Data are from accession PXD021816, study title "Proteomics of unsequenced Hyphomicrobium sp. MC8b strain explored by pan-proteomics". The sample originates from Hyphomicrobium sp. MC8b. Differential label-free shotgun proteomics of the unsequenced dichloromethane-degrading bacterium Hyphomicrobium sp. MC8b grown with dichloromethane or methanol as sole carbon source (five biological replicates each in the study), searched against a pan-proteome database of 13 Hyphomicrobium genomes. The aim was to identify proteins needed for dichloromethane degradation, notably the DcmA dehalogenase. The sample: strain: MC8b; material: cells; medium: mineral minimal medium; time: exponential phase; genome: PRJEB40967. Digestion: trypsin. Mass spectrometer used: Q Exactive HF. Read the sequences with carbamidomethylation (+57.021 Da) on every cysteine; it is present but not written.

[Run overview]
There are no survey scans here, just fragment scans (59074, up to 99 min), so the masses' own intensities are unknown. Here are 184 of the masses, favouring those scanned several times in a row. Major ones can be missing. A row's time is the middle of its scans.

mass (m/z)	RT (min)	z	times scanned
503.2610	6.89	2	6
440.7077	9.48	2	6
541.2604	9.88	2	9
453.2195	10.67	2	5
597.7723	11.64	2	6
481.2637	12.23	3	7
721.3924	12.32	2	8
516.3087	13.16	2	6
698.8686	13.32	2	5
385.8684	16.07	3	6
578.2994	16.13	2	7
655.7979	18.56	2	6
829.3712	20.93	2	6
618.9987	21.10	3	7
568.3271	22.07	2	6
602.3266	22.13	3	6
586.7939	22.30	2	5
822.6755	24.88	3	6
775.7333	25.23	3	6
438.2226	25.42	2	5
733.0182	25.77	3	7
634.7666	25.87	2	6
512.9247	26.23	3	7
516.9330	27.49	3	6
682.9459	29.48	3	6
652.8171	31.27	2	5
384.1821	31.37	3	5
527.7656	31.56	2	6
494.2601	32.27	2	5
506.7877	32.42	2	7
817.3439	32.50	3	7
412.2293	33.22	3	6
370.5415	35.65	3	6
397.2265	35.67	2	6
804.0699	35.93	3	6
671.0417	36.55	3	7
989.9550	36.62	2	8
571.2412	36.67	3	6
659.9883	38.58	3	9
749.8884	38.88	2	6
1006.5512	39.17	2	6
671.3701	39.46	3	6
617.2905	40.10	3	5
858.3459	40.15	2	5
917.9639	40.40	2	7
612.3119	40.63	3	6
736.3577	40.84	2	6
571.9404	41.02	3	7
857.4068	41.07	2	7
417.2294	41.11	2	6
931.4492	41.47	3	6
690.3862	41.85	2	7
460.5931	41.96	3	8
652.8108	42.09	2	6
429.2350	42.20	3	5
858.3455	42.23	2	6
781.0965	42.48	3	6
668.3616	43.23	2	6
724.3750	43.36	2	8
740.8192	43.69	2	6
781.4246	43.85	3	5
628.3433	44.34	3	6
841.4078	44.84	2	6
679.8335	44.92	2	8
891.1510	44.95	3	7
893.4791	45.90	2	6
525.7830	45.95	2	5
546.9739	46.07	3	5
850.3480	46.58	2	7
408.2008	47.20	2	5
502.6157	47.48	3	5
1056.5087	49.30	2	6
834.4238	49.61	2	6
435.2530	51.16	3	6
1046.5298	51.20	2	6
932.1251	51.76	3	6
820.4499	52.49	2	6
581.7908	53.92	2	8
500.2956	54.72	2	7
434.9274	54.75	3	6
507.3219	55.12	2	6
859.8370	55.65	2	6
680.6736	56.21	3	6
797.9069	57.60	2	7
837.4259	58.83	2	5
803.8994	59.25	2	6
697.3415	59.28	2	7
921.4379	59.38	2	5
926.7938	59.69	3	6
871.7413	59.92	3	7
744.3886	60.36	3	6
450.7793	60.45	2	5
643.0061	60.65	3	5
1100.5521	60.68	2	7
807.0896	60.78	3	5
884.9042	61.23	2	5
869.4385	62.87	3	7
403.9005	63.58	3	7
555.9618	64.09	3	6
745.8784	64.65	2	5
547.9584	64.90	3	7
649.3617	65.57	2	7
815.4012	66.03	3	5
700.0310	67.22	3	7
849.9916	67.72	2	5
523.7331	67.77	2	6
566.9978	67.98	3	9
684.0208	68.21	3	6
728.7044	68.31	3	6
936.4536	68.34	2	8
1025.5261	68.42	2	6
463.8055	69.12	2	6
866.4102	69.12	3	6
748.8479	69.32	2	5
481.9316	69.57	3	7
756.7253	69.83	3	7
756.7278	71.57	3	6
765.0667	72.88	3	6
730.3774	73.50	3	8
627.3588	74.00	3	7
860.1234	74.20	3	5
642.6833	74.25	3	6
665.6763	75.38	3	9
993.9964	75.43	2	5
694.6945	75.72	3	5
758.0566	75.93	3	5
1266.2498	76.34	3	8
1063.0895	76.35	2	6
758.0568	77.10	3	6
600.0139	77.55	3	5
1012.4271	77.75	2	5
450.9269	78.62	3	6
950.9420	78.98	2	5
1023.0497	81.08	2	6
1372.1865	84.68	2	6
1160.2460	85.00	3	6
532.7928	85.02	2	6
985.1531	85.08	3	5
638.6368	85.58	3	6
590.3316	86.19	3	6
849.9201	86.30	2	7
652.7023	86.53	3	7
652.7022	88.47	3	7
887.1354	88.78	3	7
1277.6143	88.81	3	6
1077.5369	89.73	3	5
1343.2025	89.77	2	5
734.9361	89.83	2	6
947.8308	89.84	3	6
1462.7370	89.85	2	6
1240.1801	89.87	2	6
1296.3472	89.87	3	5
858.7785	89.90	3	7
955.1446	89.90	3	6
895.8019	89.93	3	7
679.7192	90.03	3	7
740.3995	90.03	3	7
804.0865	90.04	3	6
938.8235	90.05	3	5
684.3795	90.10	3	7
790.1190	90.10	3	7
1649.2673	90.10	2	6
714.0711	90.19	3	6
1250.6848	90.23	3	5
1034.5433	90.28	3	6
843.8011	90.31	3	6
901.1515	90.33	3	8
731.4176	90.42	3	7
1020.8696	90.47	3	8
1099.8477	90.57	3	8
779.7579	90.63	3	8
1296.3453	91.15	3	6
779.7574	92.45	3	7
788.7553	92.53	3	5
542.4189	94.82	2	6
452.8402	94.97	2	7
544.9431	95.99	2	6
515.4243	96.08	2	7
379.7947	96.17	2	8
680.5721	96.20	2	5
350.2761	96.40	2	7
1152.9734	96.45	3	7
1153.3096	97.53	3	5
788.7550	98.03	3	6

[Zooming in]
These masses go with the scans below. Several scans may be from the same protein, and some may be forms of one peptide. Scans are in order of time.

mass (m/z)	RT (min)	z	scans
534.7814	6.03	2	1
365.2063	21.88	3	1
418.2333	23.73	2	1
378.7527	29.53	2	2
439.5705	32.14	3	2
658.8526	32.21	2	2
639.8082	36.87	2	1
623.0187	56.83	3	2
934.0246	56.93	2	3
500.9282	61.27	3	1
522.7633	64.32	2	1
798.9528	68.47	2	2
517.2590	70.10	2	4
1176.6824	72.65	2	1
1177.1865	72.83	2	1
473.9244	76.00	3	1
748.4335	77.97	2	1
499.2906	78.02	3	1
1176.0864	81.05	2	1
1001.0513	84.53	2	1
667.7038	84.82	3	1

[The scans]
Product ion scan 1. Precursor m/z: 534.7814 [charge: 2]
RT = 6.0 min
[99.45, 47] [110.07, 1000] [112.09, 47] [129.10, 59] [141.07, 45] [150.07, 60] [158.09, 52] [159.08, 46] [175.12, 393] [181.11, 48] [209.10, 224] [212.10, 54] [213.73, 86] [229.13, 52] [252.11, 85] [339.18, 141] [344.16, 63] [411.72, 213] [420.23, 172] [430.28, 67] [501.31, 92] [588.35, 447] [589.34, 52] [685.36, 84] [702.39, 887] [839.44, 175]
Match: GTAHNSAAIAR
Confidence: confident, 99%
Other possibilities: n/a
From: Permuted papain-like amidase enzyme, YaeF/YiiX, C92 family (SAMN04488557_0616, A0A1I7MWS5, Hyphomicrobium facile)
What each peak is: 110.07 = imm(H) | 112.09 = imm(R-NH3) | 141.07 = b2-H2O | 158.09 = y1-NH3 | 159.08 = b2 | 175.12 = y1 | 181.11 = int. AH-CO | 209.10 = int. AH | 212.10 = b3-H2O | 229.13 = y2-NH3 | 252.11 = int. HN | 344.16 = int. NSAA | 411.72 = y8-NH3++ | 420.23 = y8++ | 430.28 = y4 | 501.31 = y5 | 588.35 = y6 | 685.36 = y7-NH3 | 702.39 = y7 | 839.44 = y8

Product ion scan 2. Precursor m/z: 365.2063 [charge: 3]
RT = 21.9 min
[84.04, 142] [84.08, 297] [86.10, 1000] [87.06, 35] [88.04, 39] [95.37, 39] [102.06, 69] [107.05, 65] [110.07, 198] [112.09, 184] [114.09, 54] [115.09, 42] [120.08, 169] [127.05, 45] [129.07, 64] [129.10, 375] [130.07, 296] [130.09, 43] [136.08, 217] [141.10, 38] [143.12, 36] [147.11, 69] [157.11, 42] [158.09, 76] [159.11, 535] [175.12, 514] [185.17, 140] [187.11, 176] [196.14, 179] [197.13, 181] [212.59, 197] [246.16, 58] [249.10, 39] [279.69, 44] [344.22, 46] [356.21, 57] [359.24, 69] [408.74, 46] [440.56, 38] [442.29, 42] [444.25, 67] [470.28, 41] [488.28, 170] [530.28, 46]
Match: unknown

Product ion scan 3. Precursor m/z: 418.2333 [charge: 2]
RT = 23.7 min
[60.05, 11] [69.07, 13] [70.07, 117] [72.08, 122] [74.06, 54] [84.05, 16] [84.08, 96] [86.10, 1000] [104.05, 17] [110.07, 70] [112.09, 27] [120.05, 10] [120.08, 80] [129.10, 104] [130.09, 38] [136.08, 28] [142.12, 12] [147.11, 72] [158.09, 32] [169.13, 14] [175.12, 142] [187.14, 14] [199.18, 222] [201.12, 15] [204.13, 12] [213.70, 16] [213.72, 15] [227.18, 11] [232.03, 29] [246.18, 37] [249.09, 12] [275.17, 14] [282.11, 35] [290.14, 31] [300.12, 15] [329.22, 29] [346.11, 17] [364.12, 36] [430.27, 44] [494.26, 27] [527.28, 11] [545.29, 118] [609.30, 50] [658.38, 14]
Match: LIDTM[Oxidation]VK
Confidence: fairly confident, 95%
Other possibilities: n/a
What each peak is: 72.08 = imm(V) | 74.06 = imm(T) | 84.08 = imm(K-NH3) | 86.10 = imm(L/I) | 104.05 = imm(M) | 129.10 = y1-H2O | 130.09 = y1-NH3 | 147.11 = y1 | 199.18 = a2 | 227.18 = b2 | 246.18 = y2 | 329.22 = y3-CH4SO | 346.11 = int. DTM[Oxidation]-H2O | 364.12 = int. DTM[Oxidation] | 430.27 = y4-CH4SO | 494.26 = y4 | 545.29 = y5-CH4SO | 609.30 = y5 | 658.38 = y6-CH4SO

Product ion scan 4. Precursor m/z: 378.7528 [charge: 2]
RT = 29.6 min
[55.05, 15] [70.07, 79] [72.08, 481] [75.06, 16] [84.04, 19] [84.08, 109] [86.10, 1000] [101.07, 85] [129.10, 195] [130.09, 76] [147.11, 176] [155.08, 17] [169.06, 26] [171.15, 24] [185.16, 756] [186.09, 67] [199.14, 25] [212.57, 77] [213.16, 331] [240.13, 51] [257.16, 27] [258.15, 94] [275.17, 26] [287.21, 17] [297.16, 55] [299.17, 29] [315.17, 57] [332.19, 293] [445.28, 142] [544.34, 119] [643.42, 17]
Match: LVVIGQK
Confidence: confident, 99%
Other possibilities: n/a
From: Cobalamin biosynthesis protein CobW (HYPDE_37138, N0B698, Hyphomicrobium denitrificans)
What each peak is: 72.08 = imm(V) | 84.04 = imm(Q-NH3) | 84.08 = imm(K-NH3) | 86.10 = imm(L/I) | 101.07 = imm(Q) | 129.10 = y1-H2O | 130.09 = y1-NH3 | 147.11 = y1 | 171.15 = int. VV-CO | 185.16 = a2 | 186.09 = int. GQ | 199.14 = int. VV | 213.16 = b2 | 257.16 = y2-H2O | 258.15 = y2-NH3 | 275.17 = y2 | 299.17 = int. IGQ | 315.17 = y3-NH3 | 332.19 = y3 | 445.28 = y4 | 544.34 = y5 | 643.42 = y6

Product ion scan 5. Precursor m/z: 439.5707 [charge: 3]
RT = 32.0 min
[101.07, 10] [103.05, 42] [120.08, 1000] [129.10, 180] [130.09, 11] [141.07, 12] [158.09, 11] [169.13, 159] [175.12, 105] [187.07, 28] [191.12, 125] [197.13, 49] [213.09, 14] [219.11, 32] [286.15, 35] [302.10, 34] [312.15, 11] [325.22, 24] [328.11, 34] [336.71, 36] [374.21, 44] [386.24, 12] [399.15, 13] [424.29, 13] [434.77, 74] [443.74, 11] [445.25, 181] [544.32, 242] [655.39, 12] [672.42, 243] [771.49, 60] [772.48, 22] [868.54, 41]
Match: FADDPVKVAAQR
Confidence: confident, 99%
Other possibilities: n/a
From: a variant or close relative of Cobalamin biosynthesis protein CobW (HYPDE_37138, N0B698, Hyphomicrobium denitrificans)
What each peak is: 101.07 = imm(Q) | 120.08 = imm(F) | 158.09 = y1-NH3 | 169.13 = int. PV-CO | 175.12 = y1 | 187.07 = int. AD | 191.12 = a2 | 197.13 = int. PV | 213.09 = int. DP | 219.11 = b2 | 286.15 = y2-NH3 | 302.10 = int. ADD | 312.15 = int. DPV | 325.22 = int. PVK | 328.11 = int. DDP | 336.71 = y6++ | 374.21 = y3 | 386.24 = y7++ | 399.15 = int. ADDP | 424.29 = int. PVKV | 434.77 = y8++ | 445.25 = y4 | 544.32 = y5 | 655.39 = y6-NH3 | 672.42 = y6 | 771.49 = y7 | 868.54 = y8

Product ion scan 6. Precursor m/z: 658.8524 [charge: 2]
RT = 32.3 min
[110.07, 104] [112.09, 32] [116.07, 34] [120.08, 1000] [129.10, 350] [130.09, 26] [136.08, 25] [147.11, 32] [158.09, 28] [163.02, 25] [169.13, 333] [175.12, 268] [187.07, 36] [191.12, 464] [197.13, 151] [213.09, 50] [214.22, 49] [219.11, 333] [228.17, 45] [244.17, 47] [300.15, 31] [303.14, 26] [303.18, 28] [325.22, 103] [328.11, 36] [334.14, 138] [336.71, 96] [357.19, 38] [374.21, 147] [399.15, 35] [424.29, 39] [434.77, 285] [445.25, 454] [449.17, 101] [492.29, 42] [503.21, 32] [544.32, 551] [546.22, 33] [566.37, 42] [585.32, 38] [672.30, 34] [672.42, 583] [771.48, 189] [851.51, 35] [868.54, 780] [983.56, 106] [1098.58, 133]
Same neutral mass as scan 5, in a different charge state and at about the same time. Shared peaks include that scan's y3, y4, y5, y6, y6++, y7, y8 and y8++.
Match: FADDPVKVAAQR
Confidence: confident, 99%
Other possibilities: n/a
From: a variant or close relative of Cobalamin biosynthesis protein CobW (HYPDE_37138, N0B698, Hyphomicrobium denitrificans)
What each peak is: 112.09 = imm(R-NH3) | 120.08 = imm(F) | 158.09 = y1-NH3 | 169.13 = int. PV-CO | 175.12 = y1 | 187.07 = int. AD | 191.12 = a2 | 197.13 = int. PV | 213.09 = int. DP | 219.11 = b2 | 228.17 = int. VK | 303.18 = y2 | 325.22 = int. PVK | 328.11 = int. DDP | 334.14 = b3 | 336.71 = y6++ | 357.19 = y3-NH3 | 374.21 = y3 | 399.15 = int. ADDP | 424.29 = int. PVKV | 434.77 = y8++ | 445.25 = y4 | 449.17 = b4 | 492.29 = y9++ | 544.32 = y5 | 546.22 = b5 | 566.37 = int. PVKVAA | 585.32 = y11++ | 672.42 = y6 | 771.48 = y7 | 851.51 = y8-NH3 | 868.54 = y8 | 983.56 = y9 | 1098.58 = y10

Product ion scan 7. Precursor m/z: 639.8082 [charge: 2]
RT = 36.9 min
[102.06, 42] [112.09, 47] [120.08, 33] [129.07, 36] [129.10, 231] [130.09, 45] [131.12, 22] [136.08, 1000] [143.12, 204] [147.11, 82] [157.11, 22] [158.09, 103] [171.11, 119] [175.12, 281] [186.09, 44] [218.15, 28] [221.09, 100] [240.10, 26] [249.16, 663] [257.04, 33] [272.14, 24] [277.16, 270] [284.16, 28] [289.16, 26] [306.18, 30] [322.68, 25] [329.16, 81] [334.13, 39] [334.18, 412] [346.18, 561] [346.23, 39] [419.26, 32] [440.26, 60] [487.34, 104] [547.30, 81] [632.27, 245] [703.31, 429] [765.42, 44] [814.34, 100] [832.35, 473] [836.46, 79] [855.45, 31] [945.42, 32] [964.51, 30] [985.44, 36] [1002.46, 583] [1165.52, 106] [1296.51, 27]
Match: IYGIEAGNDGNR
Confidence: confident, 99%
Other possibilities: n/a
From: Glycine betaine/proline transport system substrate-binding protein (SAMN04488557_1475, A0A1I7NBY9, Hyphomicrobium facile)
What each peak is: 102.06 = imm(E) | 112.09 = imm(R-NH3) | 129.07 = int. AG | 136.08 = imm(Y) | 143.12 = int. GI-CO | 157.11 = y1-H2O | 158.09 = y1-NH3 | 171.11 = int. GI | 175.12 = y1 | 221.09 = int. YG | 249.16 = a2 | 272.14 = y2-NH3 | 277.16 = b2 | 306.18 = a3 | 329.16 = y3-NH3 | 334.18 = b3 | 346.18 = y3 | 632.27 = y6 | 703.31 = y7 | 814.34 = y8-H2O | 832.35 = y8 | 985.44 = y10-NH3 | 1002.46 = y10 | 1165.52 = y11

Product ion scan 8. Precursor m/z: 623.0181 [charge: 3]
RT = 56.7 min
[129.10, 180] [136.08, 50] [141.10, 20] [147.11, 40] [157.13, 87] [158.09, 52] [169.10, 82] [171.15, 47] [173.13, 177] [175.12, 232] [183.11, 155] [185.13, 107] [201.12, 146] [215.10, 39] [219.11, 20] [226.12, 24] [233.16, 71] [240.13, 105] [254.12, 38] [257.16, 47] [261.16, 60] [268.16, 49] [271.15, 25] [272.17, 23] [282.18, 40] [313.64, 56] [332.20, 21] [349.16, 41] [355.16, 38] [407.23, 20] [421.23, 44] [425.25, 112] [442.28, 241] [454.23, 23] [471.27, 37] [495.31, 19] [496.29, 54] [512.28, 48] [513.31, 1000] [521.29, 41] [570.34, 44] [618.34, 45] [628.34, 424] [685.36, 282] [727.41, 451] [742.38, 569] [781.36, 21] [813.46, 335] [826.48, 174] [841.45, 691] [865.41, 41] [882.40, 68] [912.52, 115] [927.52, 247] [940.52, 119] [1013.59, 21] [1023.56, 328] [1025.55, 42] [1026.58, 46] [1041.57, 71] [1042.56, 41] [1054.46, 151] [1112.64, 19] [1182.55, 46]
Match: unknown

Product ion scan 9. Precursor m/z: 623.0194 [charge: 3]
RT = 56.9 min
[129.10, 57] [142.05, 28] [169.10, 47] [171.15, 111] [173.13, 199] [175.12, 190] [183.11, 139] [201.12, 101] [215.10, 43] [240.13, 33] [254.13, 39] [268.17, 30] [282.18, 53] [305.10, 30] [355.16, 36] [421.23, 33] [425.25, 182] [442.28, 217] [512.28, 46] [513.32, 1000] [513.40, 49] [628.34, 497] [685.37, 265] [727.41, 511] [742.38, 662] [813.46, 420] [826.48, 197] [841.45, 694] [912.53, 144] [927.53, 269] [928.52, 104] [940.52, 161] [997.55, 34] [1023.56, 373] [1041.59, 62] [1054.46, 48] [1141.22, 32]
Match: no confident match

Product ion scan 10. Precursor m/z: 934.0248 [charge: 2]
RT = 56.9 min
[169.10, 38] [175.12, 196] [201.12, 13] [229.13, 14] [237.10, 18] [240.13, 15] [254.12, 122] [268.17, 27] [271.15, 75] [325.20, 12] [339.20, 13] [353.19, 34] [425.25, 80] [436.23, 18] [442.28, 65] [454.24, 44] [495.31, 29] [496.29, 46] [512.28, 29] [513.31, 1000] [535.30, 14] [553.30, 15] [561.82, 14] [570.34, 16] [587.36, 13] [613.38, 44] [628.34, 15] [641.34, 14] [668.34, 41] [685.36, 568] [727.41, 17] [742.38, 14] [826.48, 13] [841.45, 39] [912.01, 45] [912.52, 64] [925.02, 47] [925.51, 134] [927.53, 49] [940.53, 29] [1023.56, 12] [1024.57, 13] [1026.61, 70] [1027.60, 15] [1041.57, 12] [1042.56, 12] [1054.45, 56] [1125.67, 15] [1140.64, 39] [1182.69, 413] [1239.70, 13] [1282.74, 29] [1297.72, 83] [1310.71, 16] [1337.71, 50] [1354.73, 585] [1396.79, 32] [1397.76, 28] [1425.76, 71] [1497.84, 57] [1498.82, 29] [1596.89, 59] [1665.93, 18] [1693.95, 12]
Match: not identified

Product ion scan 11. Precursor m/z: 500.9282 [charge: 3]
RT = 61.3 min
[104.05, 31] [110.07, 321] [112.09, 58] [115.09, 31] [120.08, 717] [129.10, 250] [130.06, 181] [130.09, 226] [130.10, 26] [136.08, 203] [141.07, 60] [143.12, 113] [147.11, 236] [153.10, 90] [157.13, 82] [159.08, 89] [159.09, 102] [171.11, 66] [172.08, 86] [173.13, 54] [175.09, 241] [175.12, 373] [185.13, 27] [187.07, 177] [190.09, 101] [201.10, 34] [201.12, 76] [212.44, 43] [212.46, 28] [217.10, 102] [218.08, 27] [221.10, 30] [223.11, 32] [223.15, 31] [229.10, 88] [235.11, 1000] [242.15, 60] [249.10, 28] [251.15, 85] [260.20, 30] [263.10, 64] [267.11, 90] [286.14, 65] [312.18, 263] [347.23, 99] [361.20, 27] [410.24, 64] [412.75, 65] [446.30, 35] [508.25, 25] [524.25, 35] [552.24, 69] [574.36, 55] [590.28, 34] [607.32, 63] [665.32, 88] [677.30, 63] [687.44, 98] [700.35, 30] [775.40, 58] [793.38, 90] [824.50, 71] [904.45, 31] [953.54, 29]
Match: DFGEVEHLQVSIK
Confidence: confident, 99%
Other possibilities: n/a
From: Inositol-1-monophosphatase (SAMN04488557_0842, A0A1I7MZC6, Hyphomicrobium facile)
What each peak is: 110.07 = imm(H) | 120.08 = imm(F) | 129.10 = y1-H2O | 130.09 = y1-NH3 | 147.11 = y1 | 159.08 = int. GE-CO | 173.13 = int. SI-CO | 187.07 = int. GE | 201.12 = int. SI | 223.15 = int. HL-CO | 235.11 = a2 | 242.15 = int. LQ | 249.10 = int. EH-H2O | 251.15 = int. HL | 260.20 = y2 | 263.10 = b2 | 267.11 = int. EH | 286.14 = int. GEV | 347.23 = y3 | 412.75 = y7++ | 446.30 = y4 | 508.25 = int. EHLQ | 574.36 = y5 | 687.44 = y6 | 824.50 = y7 | 953.54 = y8

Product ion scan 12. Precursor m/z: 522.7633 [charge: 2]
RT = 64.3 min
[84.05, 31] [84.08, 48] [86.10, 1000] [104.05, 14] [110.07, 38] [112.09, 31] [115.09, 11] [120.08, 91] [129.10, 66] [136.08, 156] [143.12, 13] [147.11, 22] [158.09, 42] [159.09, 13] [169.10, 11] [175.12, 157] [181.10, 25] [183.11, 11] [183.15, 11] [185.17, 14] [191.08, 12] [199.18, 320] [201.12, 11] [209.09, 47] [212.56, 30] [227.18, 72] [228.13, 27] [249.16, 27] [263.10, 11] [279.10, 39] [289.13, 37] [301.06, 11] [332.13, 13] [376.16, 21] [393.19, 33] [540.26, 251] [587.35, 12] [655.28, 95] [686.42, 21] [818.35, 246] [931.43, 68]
Match: ILYDFSMR
Confidence: confident, 99%
Other possibilities: n/a
From: Permuted papain-like amidase enzyme, YaeF/YiiX, C92 family (SAMN04488557_0616, A0A1I7MWS5, Hyphomicrobium facile)
What each peak is: 86.10 = imm(L/I) | 104.05 = imm(M) | 112.09 = imm(R-NH3) | 120.08 = imm(F) | 136.08 = imm(Y) | 158.09 = y1-NH3 | 175.12 = y1 | 199.18 = a2 | 227.18 = b2 | 263.10 = int. DF | 279.10 = int. YD | 289.13 = y2-NH3 | 376.16 = y3-NH3 | 393.19 = y3 | 540.26 = y4 | 655.28 = y5 | 818.35 = y6 | 931.43 = y7

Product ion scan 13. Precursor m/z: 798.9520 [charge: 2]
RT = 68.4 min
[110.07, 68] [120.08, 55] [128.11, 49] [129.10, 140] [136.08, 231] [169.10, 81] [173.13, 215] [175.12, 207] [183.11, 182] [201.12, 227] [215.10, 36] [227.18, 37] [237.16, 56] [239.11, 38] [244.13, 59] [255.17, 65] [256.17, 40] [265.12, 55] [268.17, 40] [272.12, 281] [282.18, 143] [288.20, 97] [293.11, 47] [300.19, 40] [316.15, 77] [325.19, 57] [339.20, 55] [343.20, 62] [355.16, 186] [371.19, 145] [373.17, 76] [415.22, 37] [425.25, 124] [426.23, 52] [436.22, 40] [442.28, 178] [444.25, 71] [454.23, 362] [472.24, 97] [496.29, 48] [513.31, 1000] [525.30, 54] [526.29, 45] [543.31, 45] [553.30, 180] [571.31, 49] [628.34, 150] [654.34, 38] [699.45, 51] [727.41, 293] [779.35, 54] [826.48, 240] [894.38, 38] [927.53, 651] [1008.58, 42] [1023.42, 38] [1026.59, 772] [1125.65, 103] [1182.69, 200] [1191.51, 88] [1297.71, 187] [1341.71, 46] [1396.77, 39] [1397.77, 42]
Match: unassigned

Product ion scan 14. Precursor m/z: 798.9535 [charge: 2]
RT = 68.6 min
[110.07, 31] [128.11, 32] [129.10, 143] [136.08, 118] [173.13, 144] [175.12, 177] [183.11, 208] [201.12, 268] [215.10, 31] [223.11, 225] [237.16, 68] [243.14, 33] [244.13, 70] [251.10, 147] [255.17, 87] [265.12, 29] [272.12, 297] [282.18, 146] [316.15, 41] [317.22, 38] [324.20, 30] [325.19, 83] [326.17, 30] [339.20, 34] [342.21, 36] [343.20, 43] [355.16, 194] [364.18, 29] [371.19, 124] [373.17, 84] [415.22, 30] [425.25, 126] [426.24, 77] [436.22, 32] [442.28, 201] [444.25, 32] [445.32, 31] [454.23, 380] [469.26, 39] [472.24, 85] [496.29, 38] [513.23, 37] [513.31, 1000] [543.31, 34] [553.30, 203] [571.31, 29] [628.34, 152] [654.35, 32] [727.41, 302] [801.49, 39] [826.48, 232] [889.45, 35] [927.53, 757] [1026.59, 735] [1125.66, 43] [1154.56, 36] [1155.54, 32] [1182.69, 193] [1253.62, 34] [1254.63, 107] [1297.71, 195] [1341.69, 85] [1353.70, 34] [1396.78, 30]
Match: unknown

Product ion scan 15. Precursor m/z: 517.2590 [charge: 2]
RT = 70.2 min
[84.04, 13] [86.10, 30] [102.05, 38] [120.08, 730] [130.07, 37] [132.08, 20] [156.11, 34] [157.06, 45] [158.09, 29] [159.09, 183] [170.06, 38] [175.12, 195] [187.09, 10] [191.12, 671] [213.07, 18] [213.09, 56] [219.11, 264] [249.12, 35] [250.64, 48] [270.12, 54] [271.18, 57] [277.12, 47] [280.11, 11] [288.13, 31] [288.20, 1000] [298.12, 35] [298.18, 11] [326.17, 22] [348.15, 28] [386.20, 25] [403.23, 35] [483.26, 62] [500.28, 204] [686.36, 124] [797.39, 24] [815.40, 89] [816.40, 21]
Match: AFEWPDIR
Confidence: confident, 99%
Other possibilities: n/a
From: Cobalamin biosynthesis protein CobW (HYPDE_37138, N0B698, Hyphomicrobium denitrificans)
What each peak is: 84.04 = imm(E-H2O) | 86.10 = imm(L/I) | 102.05 = imm(E) | 120.08 = imm(F) | 158.09 = y1-NH3 | 159.09 = imm(W) | 175.12 = y1 | 191.12 = a2 | 213.09 = int. PD | 219.11 = b2 | 249.12 = int. FE-CO | 250.64 = y4++ | 271.18 = y2-NH3 | 277.12 = int. FE | 288.20 = y2 | 326.17 = int. PDI | 348.15 = b3 | 386.20 = y3-NH3 | 403.23 = y3 | 483.26 = y4-NH3 | 500.28 = y4 | 686.36 = y5 | 797.39 = y6-H2O | 815.40 = y6

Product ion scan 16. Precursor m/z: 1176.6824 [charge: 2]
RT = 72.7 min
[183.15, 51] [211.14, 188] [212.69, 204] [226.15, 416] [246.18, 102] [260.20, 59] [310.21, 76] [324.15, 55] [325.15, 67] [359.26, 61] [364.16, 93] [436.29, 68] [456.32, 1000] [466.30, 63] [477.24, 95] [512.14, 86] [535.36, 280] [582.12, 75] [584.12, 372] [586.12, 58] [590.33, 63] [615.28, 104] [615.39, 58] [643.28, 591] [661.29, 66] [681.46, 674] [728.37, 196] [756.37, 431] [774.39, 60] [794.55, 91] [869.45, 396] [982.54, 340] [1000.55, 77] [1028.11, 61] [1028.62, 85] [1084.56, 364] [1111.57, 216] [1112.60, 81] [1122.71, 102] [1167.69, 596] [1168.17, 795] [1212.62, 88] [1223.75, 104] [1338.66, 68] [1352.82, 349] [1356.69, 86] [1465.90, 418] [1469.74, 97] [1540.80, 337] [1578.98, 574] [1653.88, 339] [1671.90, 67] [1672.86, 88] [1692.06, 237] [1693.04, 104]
Match: EPAPEHIIIETSGLALPKPLVK
Confidence: confident, 99%
Other possibilities: n/a
From: Cobalamin biosynthesis protein CobW (HYPDE_37138, N0B698, Hyphomicrobium denitrificans)
What each peak is: 183.15 = int. LP-CO | 211.14 = int. LP | 226.15 = int. PK | 246.18 = y2 | 310.21 = int. PLV | 359.26 = y3 | 364.16 = int. PEH | 436.29 = int. LPKP | 456.32 = y4 | 477.24 = int. PEHI | 535.36 = int. PKPLV | 590.33 = int. PEHII | 643.28 = b6-H2O | 661.29 = b6 | 681.46 = y6 | 756.37 = b7-H2O | 774.39 = b7 | 794.55 = y7 | 869.45 = b8-H2O | 982.54 = b9-H2O | 1000.55 = b9 | 1028.11 = y19++ | 1028.62 = y19++ iso1 | 1111.57 = b10-H2O | 1122.71 = y11 | 1167.69 = precursor-H2O++ | 1168.17 = precursor-NH3++ | 1212.62 = b11-H2O | 1223.75 = y12 | 1352.82 = y13 | 1356.69 = b13-H2O | 1465.90 = y14 | 1469.74 = b14-H2O | 1540.80 = b15-H2O | 1578.98 = y15 | 1653.88 = b16-H2O | 1671.90 = b16 | 1692.06 = y16

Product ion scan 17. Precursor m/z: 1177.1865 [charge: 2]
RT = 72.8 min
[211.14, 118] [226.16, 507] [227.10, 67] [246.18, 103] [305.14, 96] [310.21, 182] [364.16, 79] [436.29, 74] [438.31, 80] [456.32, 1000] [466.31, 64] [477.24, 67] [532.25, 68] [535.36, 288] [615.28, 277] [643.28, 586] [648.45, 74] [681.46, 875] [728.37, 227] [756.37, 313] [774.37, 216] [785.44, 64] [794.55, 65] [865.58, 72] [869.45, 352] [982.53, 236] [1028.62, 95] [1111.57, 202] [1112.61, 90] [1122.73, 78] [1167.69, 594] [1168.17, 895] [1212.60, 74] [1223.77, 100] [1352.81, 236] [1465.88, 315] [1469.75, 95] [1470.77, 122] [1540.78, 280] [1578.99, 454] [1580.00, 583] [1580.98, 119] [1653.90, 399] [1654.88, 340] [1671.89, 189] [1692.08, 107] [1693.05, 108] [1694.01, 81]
Match: EPAPEHIIIETSGLALPKPLVK at M+1
Confidence: confident, 99%
Other possibilities: n/a
From: Cobalamin biosynthesis protein CobW (HYPDE_37138, N0B698, Hyphomicrobium denitrificans)
What each peak is: 211.14 = int. LP | 226.16 = int. PK | 227.10 = b2 | 246.18 = y2 | 364.16 = int. PEH | 438.31 = y4-H2O | 456.32 = y4 | 477.24 = int. PEHI | 532.25 = int. PAPEH | 535.36 = int. PKPLV | 643.28 = b6-H2O | 681.46 = y6 | 756.37 = b7-H2O | 774.37 = b7 | 794.55 = y7 | 865.58 = y8 | 869.45 = b8-H2O | 982.53 = b9-H2O | 1111.57 = b10-H2O | 1122.73 = y11 | 1168.17 = precursor-NH3++ | 1223.77 = y12 | 1352.81 = y13 | 1465.88 = y14 | 1469.75 = b14-H2O | 1470.77 = b14-H2O iso1 | 1540.78 = b15-H2O | 1578.99 = y15 | 1580.00 = y15 iso1 | 1653.90 = b16-H2O | 1671.89 = b16 | 1692.08 = y16

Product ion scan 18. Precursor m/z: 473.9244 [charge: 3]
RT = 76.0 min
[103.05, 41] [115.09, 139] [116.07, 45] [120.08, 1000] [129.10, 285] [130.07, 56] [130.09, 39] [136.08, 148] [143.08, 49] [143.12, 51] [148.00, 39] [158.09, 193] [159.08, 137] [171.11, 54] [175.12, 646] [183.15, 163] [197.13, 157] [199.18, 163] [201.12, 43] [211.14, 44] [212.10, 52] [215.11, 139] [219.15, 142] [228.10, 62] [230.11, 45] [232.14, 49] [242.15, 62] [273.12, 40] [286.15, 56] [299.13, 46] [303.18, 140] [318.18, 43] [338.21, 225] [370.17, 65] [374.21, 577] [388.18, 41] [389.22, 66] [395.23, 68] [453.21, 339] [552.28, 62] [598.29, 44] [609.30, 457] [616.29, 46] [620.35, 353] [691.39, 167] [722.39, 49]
Match: TGSAALDLAFVAAGR
Confidence: confident, 99%
Other possibilities: n/a
From: Inositol-1-monophosphatase (SAMN04488557_0842, A0A1I7MZC6, Hyphomicrobium facile)
What each peak is: 115.09 = int. AA-CO | 120.08 = imm(F) | 143.08 = int. AA | 143.12 = int. VA-CO | 158.09 = y1-NH3 | 159.08 = b2 | 171.11 = int. VA | 175.12 = y1 | 212.10 = int. SAA-H2O | 215.11 = y2-NH3 | 228.10 = b3-H2O | 230.11 = int. SAA | 232.14 = y2 | 242.15 = int. VAA | 286.15 = y3-NH3 | 299.13 = b4-H2O | 303.18 = y3 | 318.18 = int. AFV | 370.17 = b5-H2O | 374.21 = y4 | 388.18 = b5 | 389.22 = int. AFVA | 616.29 = b7 | 620.35 = y6 | 691.39 = y7

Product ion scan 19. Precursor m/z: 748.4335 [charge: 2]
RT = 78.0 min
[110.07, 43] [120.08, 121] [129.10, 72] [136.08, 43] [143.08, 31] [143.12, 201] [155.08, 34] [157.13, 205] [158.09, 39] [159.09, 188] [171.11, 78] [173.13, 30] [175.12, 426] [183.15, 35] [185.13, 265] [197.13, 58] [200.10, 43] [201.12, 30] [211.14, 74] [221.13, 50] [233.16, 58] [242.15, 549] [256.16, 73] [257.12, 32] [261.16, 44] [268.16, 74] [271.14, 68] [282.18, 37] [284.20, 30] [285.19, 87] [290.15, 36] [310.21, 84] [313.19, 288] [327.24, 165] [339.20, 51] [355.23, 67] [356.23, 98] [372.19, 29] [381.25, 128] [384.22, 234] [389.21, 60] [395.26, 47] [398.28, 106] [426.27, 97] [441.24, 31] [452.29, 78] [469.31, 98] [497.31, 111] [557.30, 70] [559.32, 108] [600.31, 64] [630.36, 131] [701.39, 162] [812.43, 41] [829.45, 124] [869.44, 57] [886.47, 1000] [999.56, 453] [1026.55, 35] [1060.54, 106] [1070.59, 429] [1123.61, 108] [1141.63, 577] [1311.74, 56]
Match: ALGIAAIGQAAGIVDR
Confidence: confident, 99%
Other possibilities: n/a
What each peak is: 143.08 = int. AA | 143.12 = int. LG-CO | 157.13 = a2 | 158.09 = y1-NH3 | 171.11 = int. LG | 175.12 = y1 | 185.13 = b2 | 200.10 = int. QA | 242.15 = b3 | 256.16 = int. IAA | 257.12 = int. GQA | 271.14 = int. QAA | 284.20 = int. LGI | 290.15 = y2 | 313.19 = int. GIAA | 327.24 = a4 | 355.23 = b4 | 372.19 = y3-NH3 | 389.21 = y3 | 398.28 = a5 | 426.27 = b5 | 469.31 = a6 | 497.31 = b6 | 559.32 = y5 | 630.36 = y6 | 701.39 = y7 | 812.43 = y8-NH3 | 829.45 = y8 | 869.44 = y9-NH3 | 886.47 = y9 | 999.56 = y10 | 1070.59 = y11 | 1123.61 = y12-H2O | 1141.63 = y12 | 1311.74 = y14

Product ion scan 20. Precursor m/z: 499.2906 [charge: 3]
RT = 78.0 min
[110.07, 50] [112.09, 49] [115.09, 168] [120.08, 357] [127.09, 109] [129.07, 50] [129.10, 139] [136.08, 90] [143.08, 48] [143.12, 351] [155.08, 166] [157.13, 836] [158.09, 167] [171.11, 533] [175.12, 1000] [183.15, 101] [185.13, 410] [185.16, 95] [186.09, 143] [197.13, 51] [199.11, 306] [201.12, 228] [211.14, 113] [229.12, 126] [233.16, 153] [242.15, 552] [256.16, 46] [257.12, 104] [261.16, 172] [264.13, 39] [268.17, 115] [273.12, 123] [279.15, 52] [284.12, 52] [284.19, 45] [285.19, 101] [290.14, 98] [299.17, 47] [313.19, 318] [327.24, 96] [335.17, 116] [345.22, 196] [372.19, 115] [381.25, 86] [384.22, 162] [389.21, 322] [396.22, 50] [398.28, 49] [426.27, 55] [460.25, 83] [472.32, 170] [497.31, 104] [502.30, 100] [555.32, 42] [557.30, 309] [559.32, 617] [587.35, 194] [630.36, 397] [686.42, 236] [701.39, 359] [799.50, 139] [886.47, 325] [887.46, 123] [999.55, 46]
Same neutral mass as scan 19, at another charge and at about the same time. The peaks in common include that scan's y1, y2, y3, y5, y6, y7, y9 and y10.
Match: ALGIAAIGQAAGIVDR
Confidence: confident, 99%
Other possibilities: n/a
What each peak is: 112.09 = imm(R-NH3) | 115.09 = int. AA-CO | 129.07 = int. AG | 143.08 = int. AA | 143.12 = int. LG-CO | 157.13 = a2 | 158.09 = y1-NH3 | 171.11 = int. LG | 175.12 = y1 | 185.13 = b2 | 186.09 = int. GQ | 242.15 = b3 | 256.16 = int. IAA | 257.12 = int. GQA | 273.12 = y2-NH3 | 284.19 = int. LGI | 290.14 = y2 | 299.17 = int. IGQ | 313.19 = int. GIAA | 372.19 = y3-NH3 | 389.21 = y3 | 398.28 = a5 | 426.27 = b5 | 497.31 = b6 | 502.30 = y4 | 559.32 = y5 | 630.36 = y6 | 701.39 = y7 | 886.47 = y9 | 999.55 = y10

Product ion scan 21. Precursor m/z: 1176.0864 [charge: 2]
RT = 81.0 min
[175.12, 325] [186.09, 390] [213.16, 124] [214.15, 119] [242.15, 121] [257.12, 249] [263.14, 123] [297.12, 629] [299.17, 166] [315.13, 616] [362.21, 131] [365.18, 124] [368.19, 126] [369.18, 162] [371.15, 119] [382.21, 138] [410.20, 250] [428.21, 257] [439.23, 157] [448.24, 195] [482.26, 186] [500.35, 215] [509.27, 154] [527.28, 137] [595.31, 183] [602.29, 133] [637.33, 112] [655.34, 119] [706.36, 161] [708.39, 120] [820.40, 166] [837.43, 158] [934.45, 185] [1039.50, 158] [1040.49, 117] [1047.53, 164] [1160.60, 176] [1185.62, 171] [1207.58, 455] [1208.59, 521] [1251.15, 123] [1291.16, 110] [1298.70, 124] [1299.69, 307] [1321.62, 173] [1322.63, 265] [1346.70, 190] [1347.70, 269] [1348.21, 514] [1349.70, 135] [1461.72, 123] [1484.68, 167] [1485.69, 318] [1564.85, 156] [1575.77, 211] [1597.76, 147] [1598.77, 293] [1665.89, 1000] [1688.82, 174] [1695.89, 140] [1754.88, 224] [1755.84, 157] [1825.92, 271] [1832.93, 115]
Match: EGQLVAGVIYNPASDELFTAEK
Confidence: fairly confident, 90%
Other possibilities: n/a
From: Inositol-1-monophosphatase (SAMN04488557_0842, A0A1I7MZC6, Hyphomicrobium facile)
What each peak is: 297.12 = b3-H2O | 299.17 = int. GQL | 315.13 = b3 | 362.21 = int. LFT | 371.15 = int. PASD | 410.20 = b4-H2O | 428.21 = b4 | 448.24 = y4 | 509.27 = b5-H2O | 527.28 = b5 | 595.31 = y5 | 637.33 = b7-H2O | 655.34 = b7 | 708.39 = y6 | 820.40 = y7-NH3 | 837.43 = y7 | 934.45 = y8-H2O | 1039.50 = y9 | 1207.58 = y11 | 1208.59 = y11 iso1 | 1321.62 = y12 | 1322.63 = y12 iso1 | 1484.68 = y13 | 1597.76 = y14

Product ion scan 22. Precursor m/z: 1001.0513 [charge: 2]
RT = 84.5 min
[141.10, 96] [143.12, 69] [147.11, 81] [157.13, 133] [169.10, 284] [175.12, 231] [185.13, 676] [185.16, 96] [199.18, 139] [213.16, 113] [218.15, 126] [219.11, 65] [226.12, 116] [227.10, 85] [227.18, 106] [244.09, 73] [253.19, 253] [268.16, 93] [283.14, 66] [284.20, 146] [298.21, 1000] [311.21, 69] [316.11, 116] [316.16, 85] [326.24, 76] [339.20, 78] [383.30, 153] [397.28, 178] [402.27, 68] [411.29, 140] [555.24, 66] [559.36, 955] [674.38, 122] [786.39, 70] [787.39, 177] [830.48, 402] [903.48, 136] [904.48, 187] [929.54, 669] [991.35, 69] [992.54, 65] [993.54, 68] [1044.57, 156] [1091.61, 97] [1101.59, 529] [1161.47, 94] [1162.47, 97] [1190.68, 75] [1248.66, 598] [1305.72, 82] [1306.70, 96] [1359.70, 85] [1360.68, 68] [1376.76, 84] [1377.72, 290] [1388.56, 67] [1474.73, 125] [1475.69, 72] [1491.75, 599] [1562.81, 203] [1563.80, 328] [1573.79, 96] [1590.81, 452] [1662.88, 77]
Match: LALIVNEFGDVGVDGTILR
Confidence: confident, 99%
Other possibilities: n/a
From: Cobalamin biosynthesis protein CobW (HYPDE_37138, N0B698, Hyphomicrobium denitrificans)
What each peak is: 157.13 = a2 | 175.12 = y1 | 185.13 = b2 | 185.16 = int. IV-CO | 199.18 = int. LI-CO | 213.16 = int. IV | 227.18 = int. LI | 244.09 = int. NE | 298.21 = b3 | 383.30 = a4 | 397.28 = int. ALIV | 411.29 = b4 | 559.36 = y5 | 674.38 = y6 | 787.39 = y15-NH3++ | 830.48 = y8 | 929.54 = y9 | 992.54 = precursor-NH3++ | 1044.57 = y10 | 1101.59 = y11 | 1248.66 = y12 | 1359.70 = y13-H2O | 1360.68 = y13-NH3 | 1474.73 = y14-NH3 | 1491.75 = y14 | 1573.79 = y15-NH3 | 1590.81 = y15

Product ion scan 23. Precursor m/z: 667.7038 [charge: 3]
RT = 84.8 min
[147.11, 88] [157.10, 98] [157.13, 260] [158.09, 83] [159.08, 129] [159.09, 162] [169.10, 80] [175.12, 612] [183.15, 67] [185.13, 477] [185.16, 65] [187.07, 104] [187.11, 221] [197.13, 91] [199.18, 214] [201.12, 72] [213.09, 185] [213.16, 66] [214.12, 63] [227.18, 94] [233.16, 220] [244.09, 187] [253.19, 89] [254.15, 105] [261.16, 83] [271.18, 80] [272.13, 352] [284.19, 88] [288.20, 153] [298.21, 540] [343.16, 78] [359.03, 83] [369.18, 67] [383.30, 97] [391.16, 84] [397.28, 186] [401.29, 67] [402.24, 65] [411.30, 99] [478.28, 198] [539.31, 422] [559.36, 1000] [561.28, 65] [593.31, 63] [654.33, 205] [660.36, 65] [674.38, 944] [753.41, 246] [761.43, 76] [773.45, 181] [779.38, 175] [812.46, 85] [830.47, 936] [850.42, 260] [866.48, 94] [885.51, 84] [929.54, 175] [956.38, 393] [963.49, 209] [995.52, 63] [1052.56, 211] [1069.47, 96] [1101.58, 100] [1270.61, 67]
The same neutral mass as scan 22, at another charge and at about the same time. Shared peaks include that scan's b3, b4, y1, y5, y6, y8, y9 and y11.
Match: LALIVNEFGDVGVDGTILR
Confidence: confident, 99%
Other possibilities: n/a
From: Cobalamin biosynthesis protein CobW (HYPDE_37138, N0B698, Hyphomicrobium denitrificans)
What each peak is: 157.10 = int. VG | 157.13 = a2 | 158.09 = y1-NH3 | 159.08 = int. GT | 175.12 = y1 | 185.13 = b2 | 185.16 = int. IV-CO | 199.18 = int. LI-CO | 213.16 = int. IV | 214.12 = int. VN | 227.18 = int. LI | 244.09 = int. NE | 271.18 = y2-NH3 | 272.13 = int. GDV | 288.20 = y2 | 298.21 = b3 | 343.16 = int. VNE | 383.30 = a4 | 391.16 = int. NEF | 397.28 = int. ALIV | 401.29 = y3 | 411.30 = b4 | 559.36 = y5 | 674.38 = y6 | 773.45 = y7 | 812.46 = y8-H2O | 830.47 = y8 | 929.54 = y9 | 1101.58 = y11

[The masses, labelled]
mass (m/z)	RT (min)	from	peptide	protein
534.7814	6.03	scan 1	GTAHNSAAIAR	Permuted papain-like amidase enzyme, YaeF/YiiX, C92 family (A0A1I7MWS5)
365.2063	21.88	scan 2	not assigned	-
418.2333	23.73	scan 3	LIDTM[Oxidation]VK	-
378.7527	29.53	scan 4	LVVIGQK	Cobalamin biosynthesis protein CobW (N0B698)
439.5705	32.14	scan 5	FADDPVKVAAQR	a variant or close relative of Cobalamin biosynthesis protein CobW (N0B698)
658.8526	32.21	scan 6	FADDPVKVAAQR	a variant or close relative of Cobalamin biosynthesis protein CobW (N0B698)
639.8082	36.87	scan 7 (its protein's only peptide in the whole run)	IYGIEAGNDGNR	Glycine betaine/proline transport system substrate-binding protein (A0A1I7NBY9) (rests on one peptide)
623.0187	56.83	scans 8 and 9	not assigned	-
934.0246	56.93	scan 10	not assigned	-
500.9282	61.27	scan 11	DFGEVEHLQVSIK	Inositol-1-monophosphatase (A0A1I7MZC6)
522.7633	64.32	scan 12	ILYDFSMR	Permuted papain-like amidase enzyme, YaeF/YiiX, C92 family (A0A1I7MWS5)
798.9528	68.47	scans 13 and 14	not assigned	-
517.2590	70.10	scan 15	AFEWPDIR	Cobalamin biosynthesis protein CobW (N0B698)
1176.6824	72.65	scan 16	EPAPEHIIIETSGLALPKPLVK	Cobalamin biosynthesis protein CobW (N0B698)
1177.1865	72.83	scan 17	EPAPEHIIIETSGLALPKPLVK at M+1	Cobalamin biosynthesis protein CobW (N0B698)
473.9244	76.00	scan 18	TGSAALDLAFVAAGR	Inositol-1-monophosphatase (A0A1I7MZC6)
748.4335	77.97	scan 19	ALGIAAIGQAAGIVDR	-
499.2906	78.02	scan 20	ALGIAAIGQAAGIVDR	-
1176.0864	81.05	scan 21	EGQLVAGVIYNPASDELFTAEK	Inositol-1-monophosphatase (A0A1I7MZC6)
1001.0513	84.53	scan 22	LALIVNEFGDVGVDGTILR	Cobalamin biosynthesis protein CobW (N0B698)
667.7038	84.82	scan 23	LALIVNEFGDVGVDGTILR	Cobalamin biosynthesis protein CobW (N0B698)

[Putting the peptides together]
- Scans 1 and 12: 2 peptides of Permuted papain-like amidase enzyme, YaeF/YiiX, C92 family (SAMN04488557_0616, A0A1I7MWS5, Hyphomicrobium facile). These scans cover residues 160-170 and 252-259 of its 462 residues.
- Scans 4, 5, 6, 15, 16, 17, 22 and 23: 5 peptides of Cobalamin biosynthesis protein CobW (HYPDE_37138, N0B698, Hyphomicrobium denitrificans) or of its close relatives.
- Scans 11, 18 and 21: 3 peptides of Inositol-1-monophosphatase (SAMN04488557_0842, A0A1I7MZC6, Hyphomicrobium facile). These scans cover residues 25-37, 111-132 and 188-202 of its 264 residues.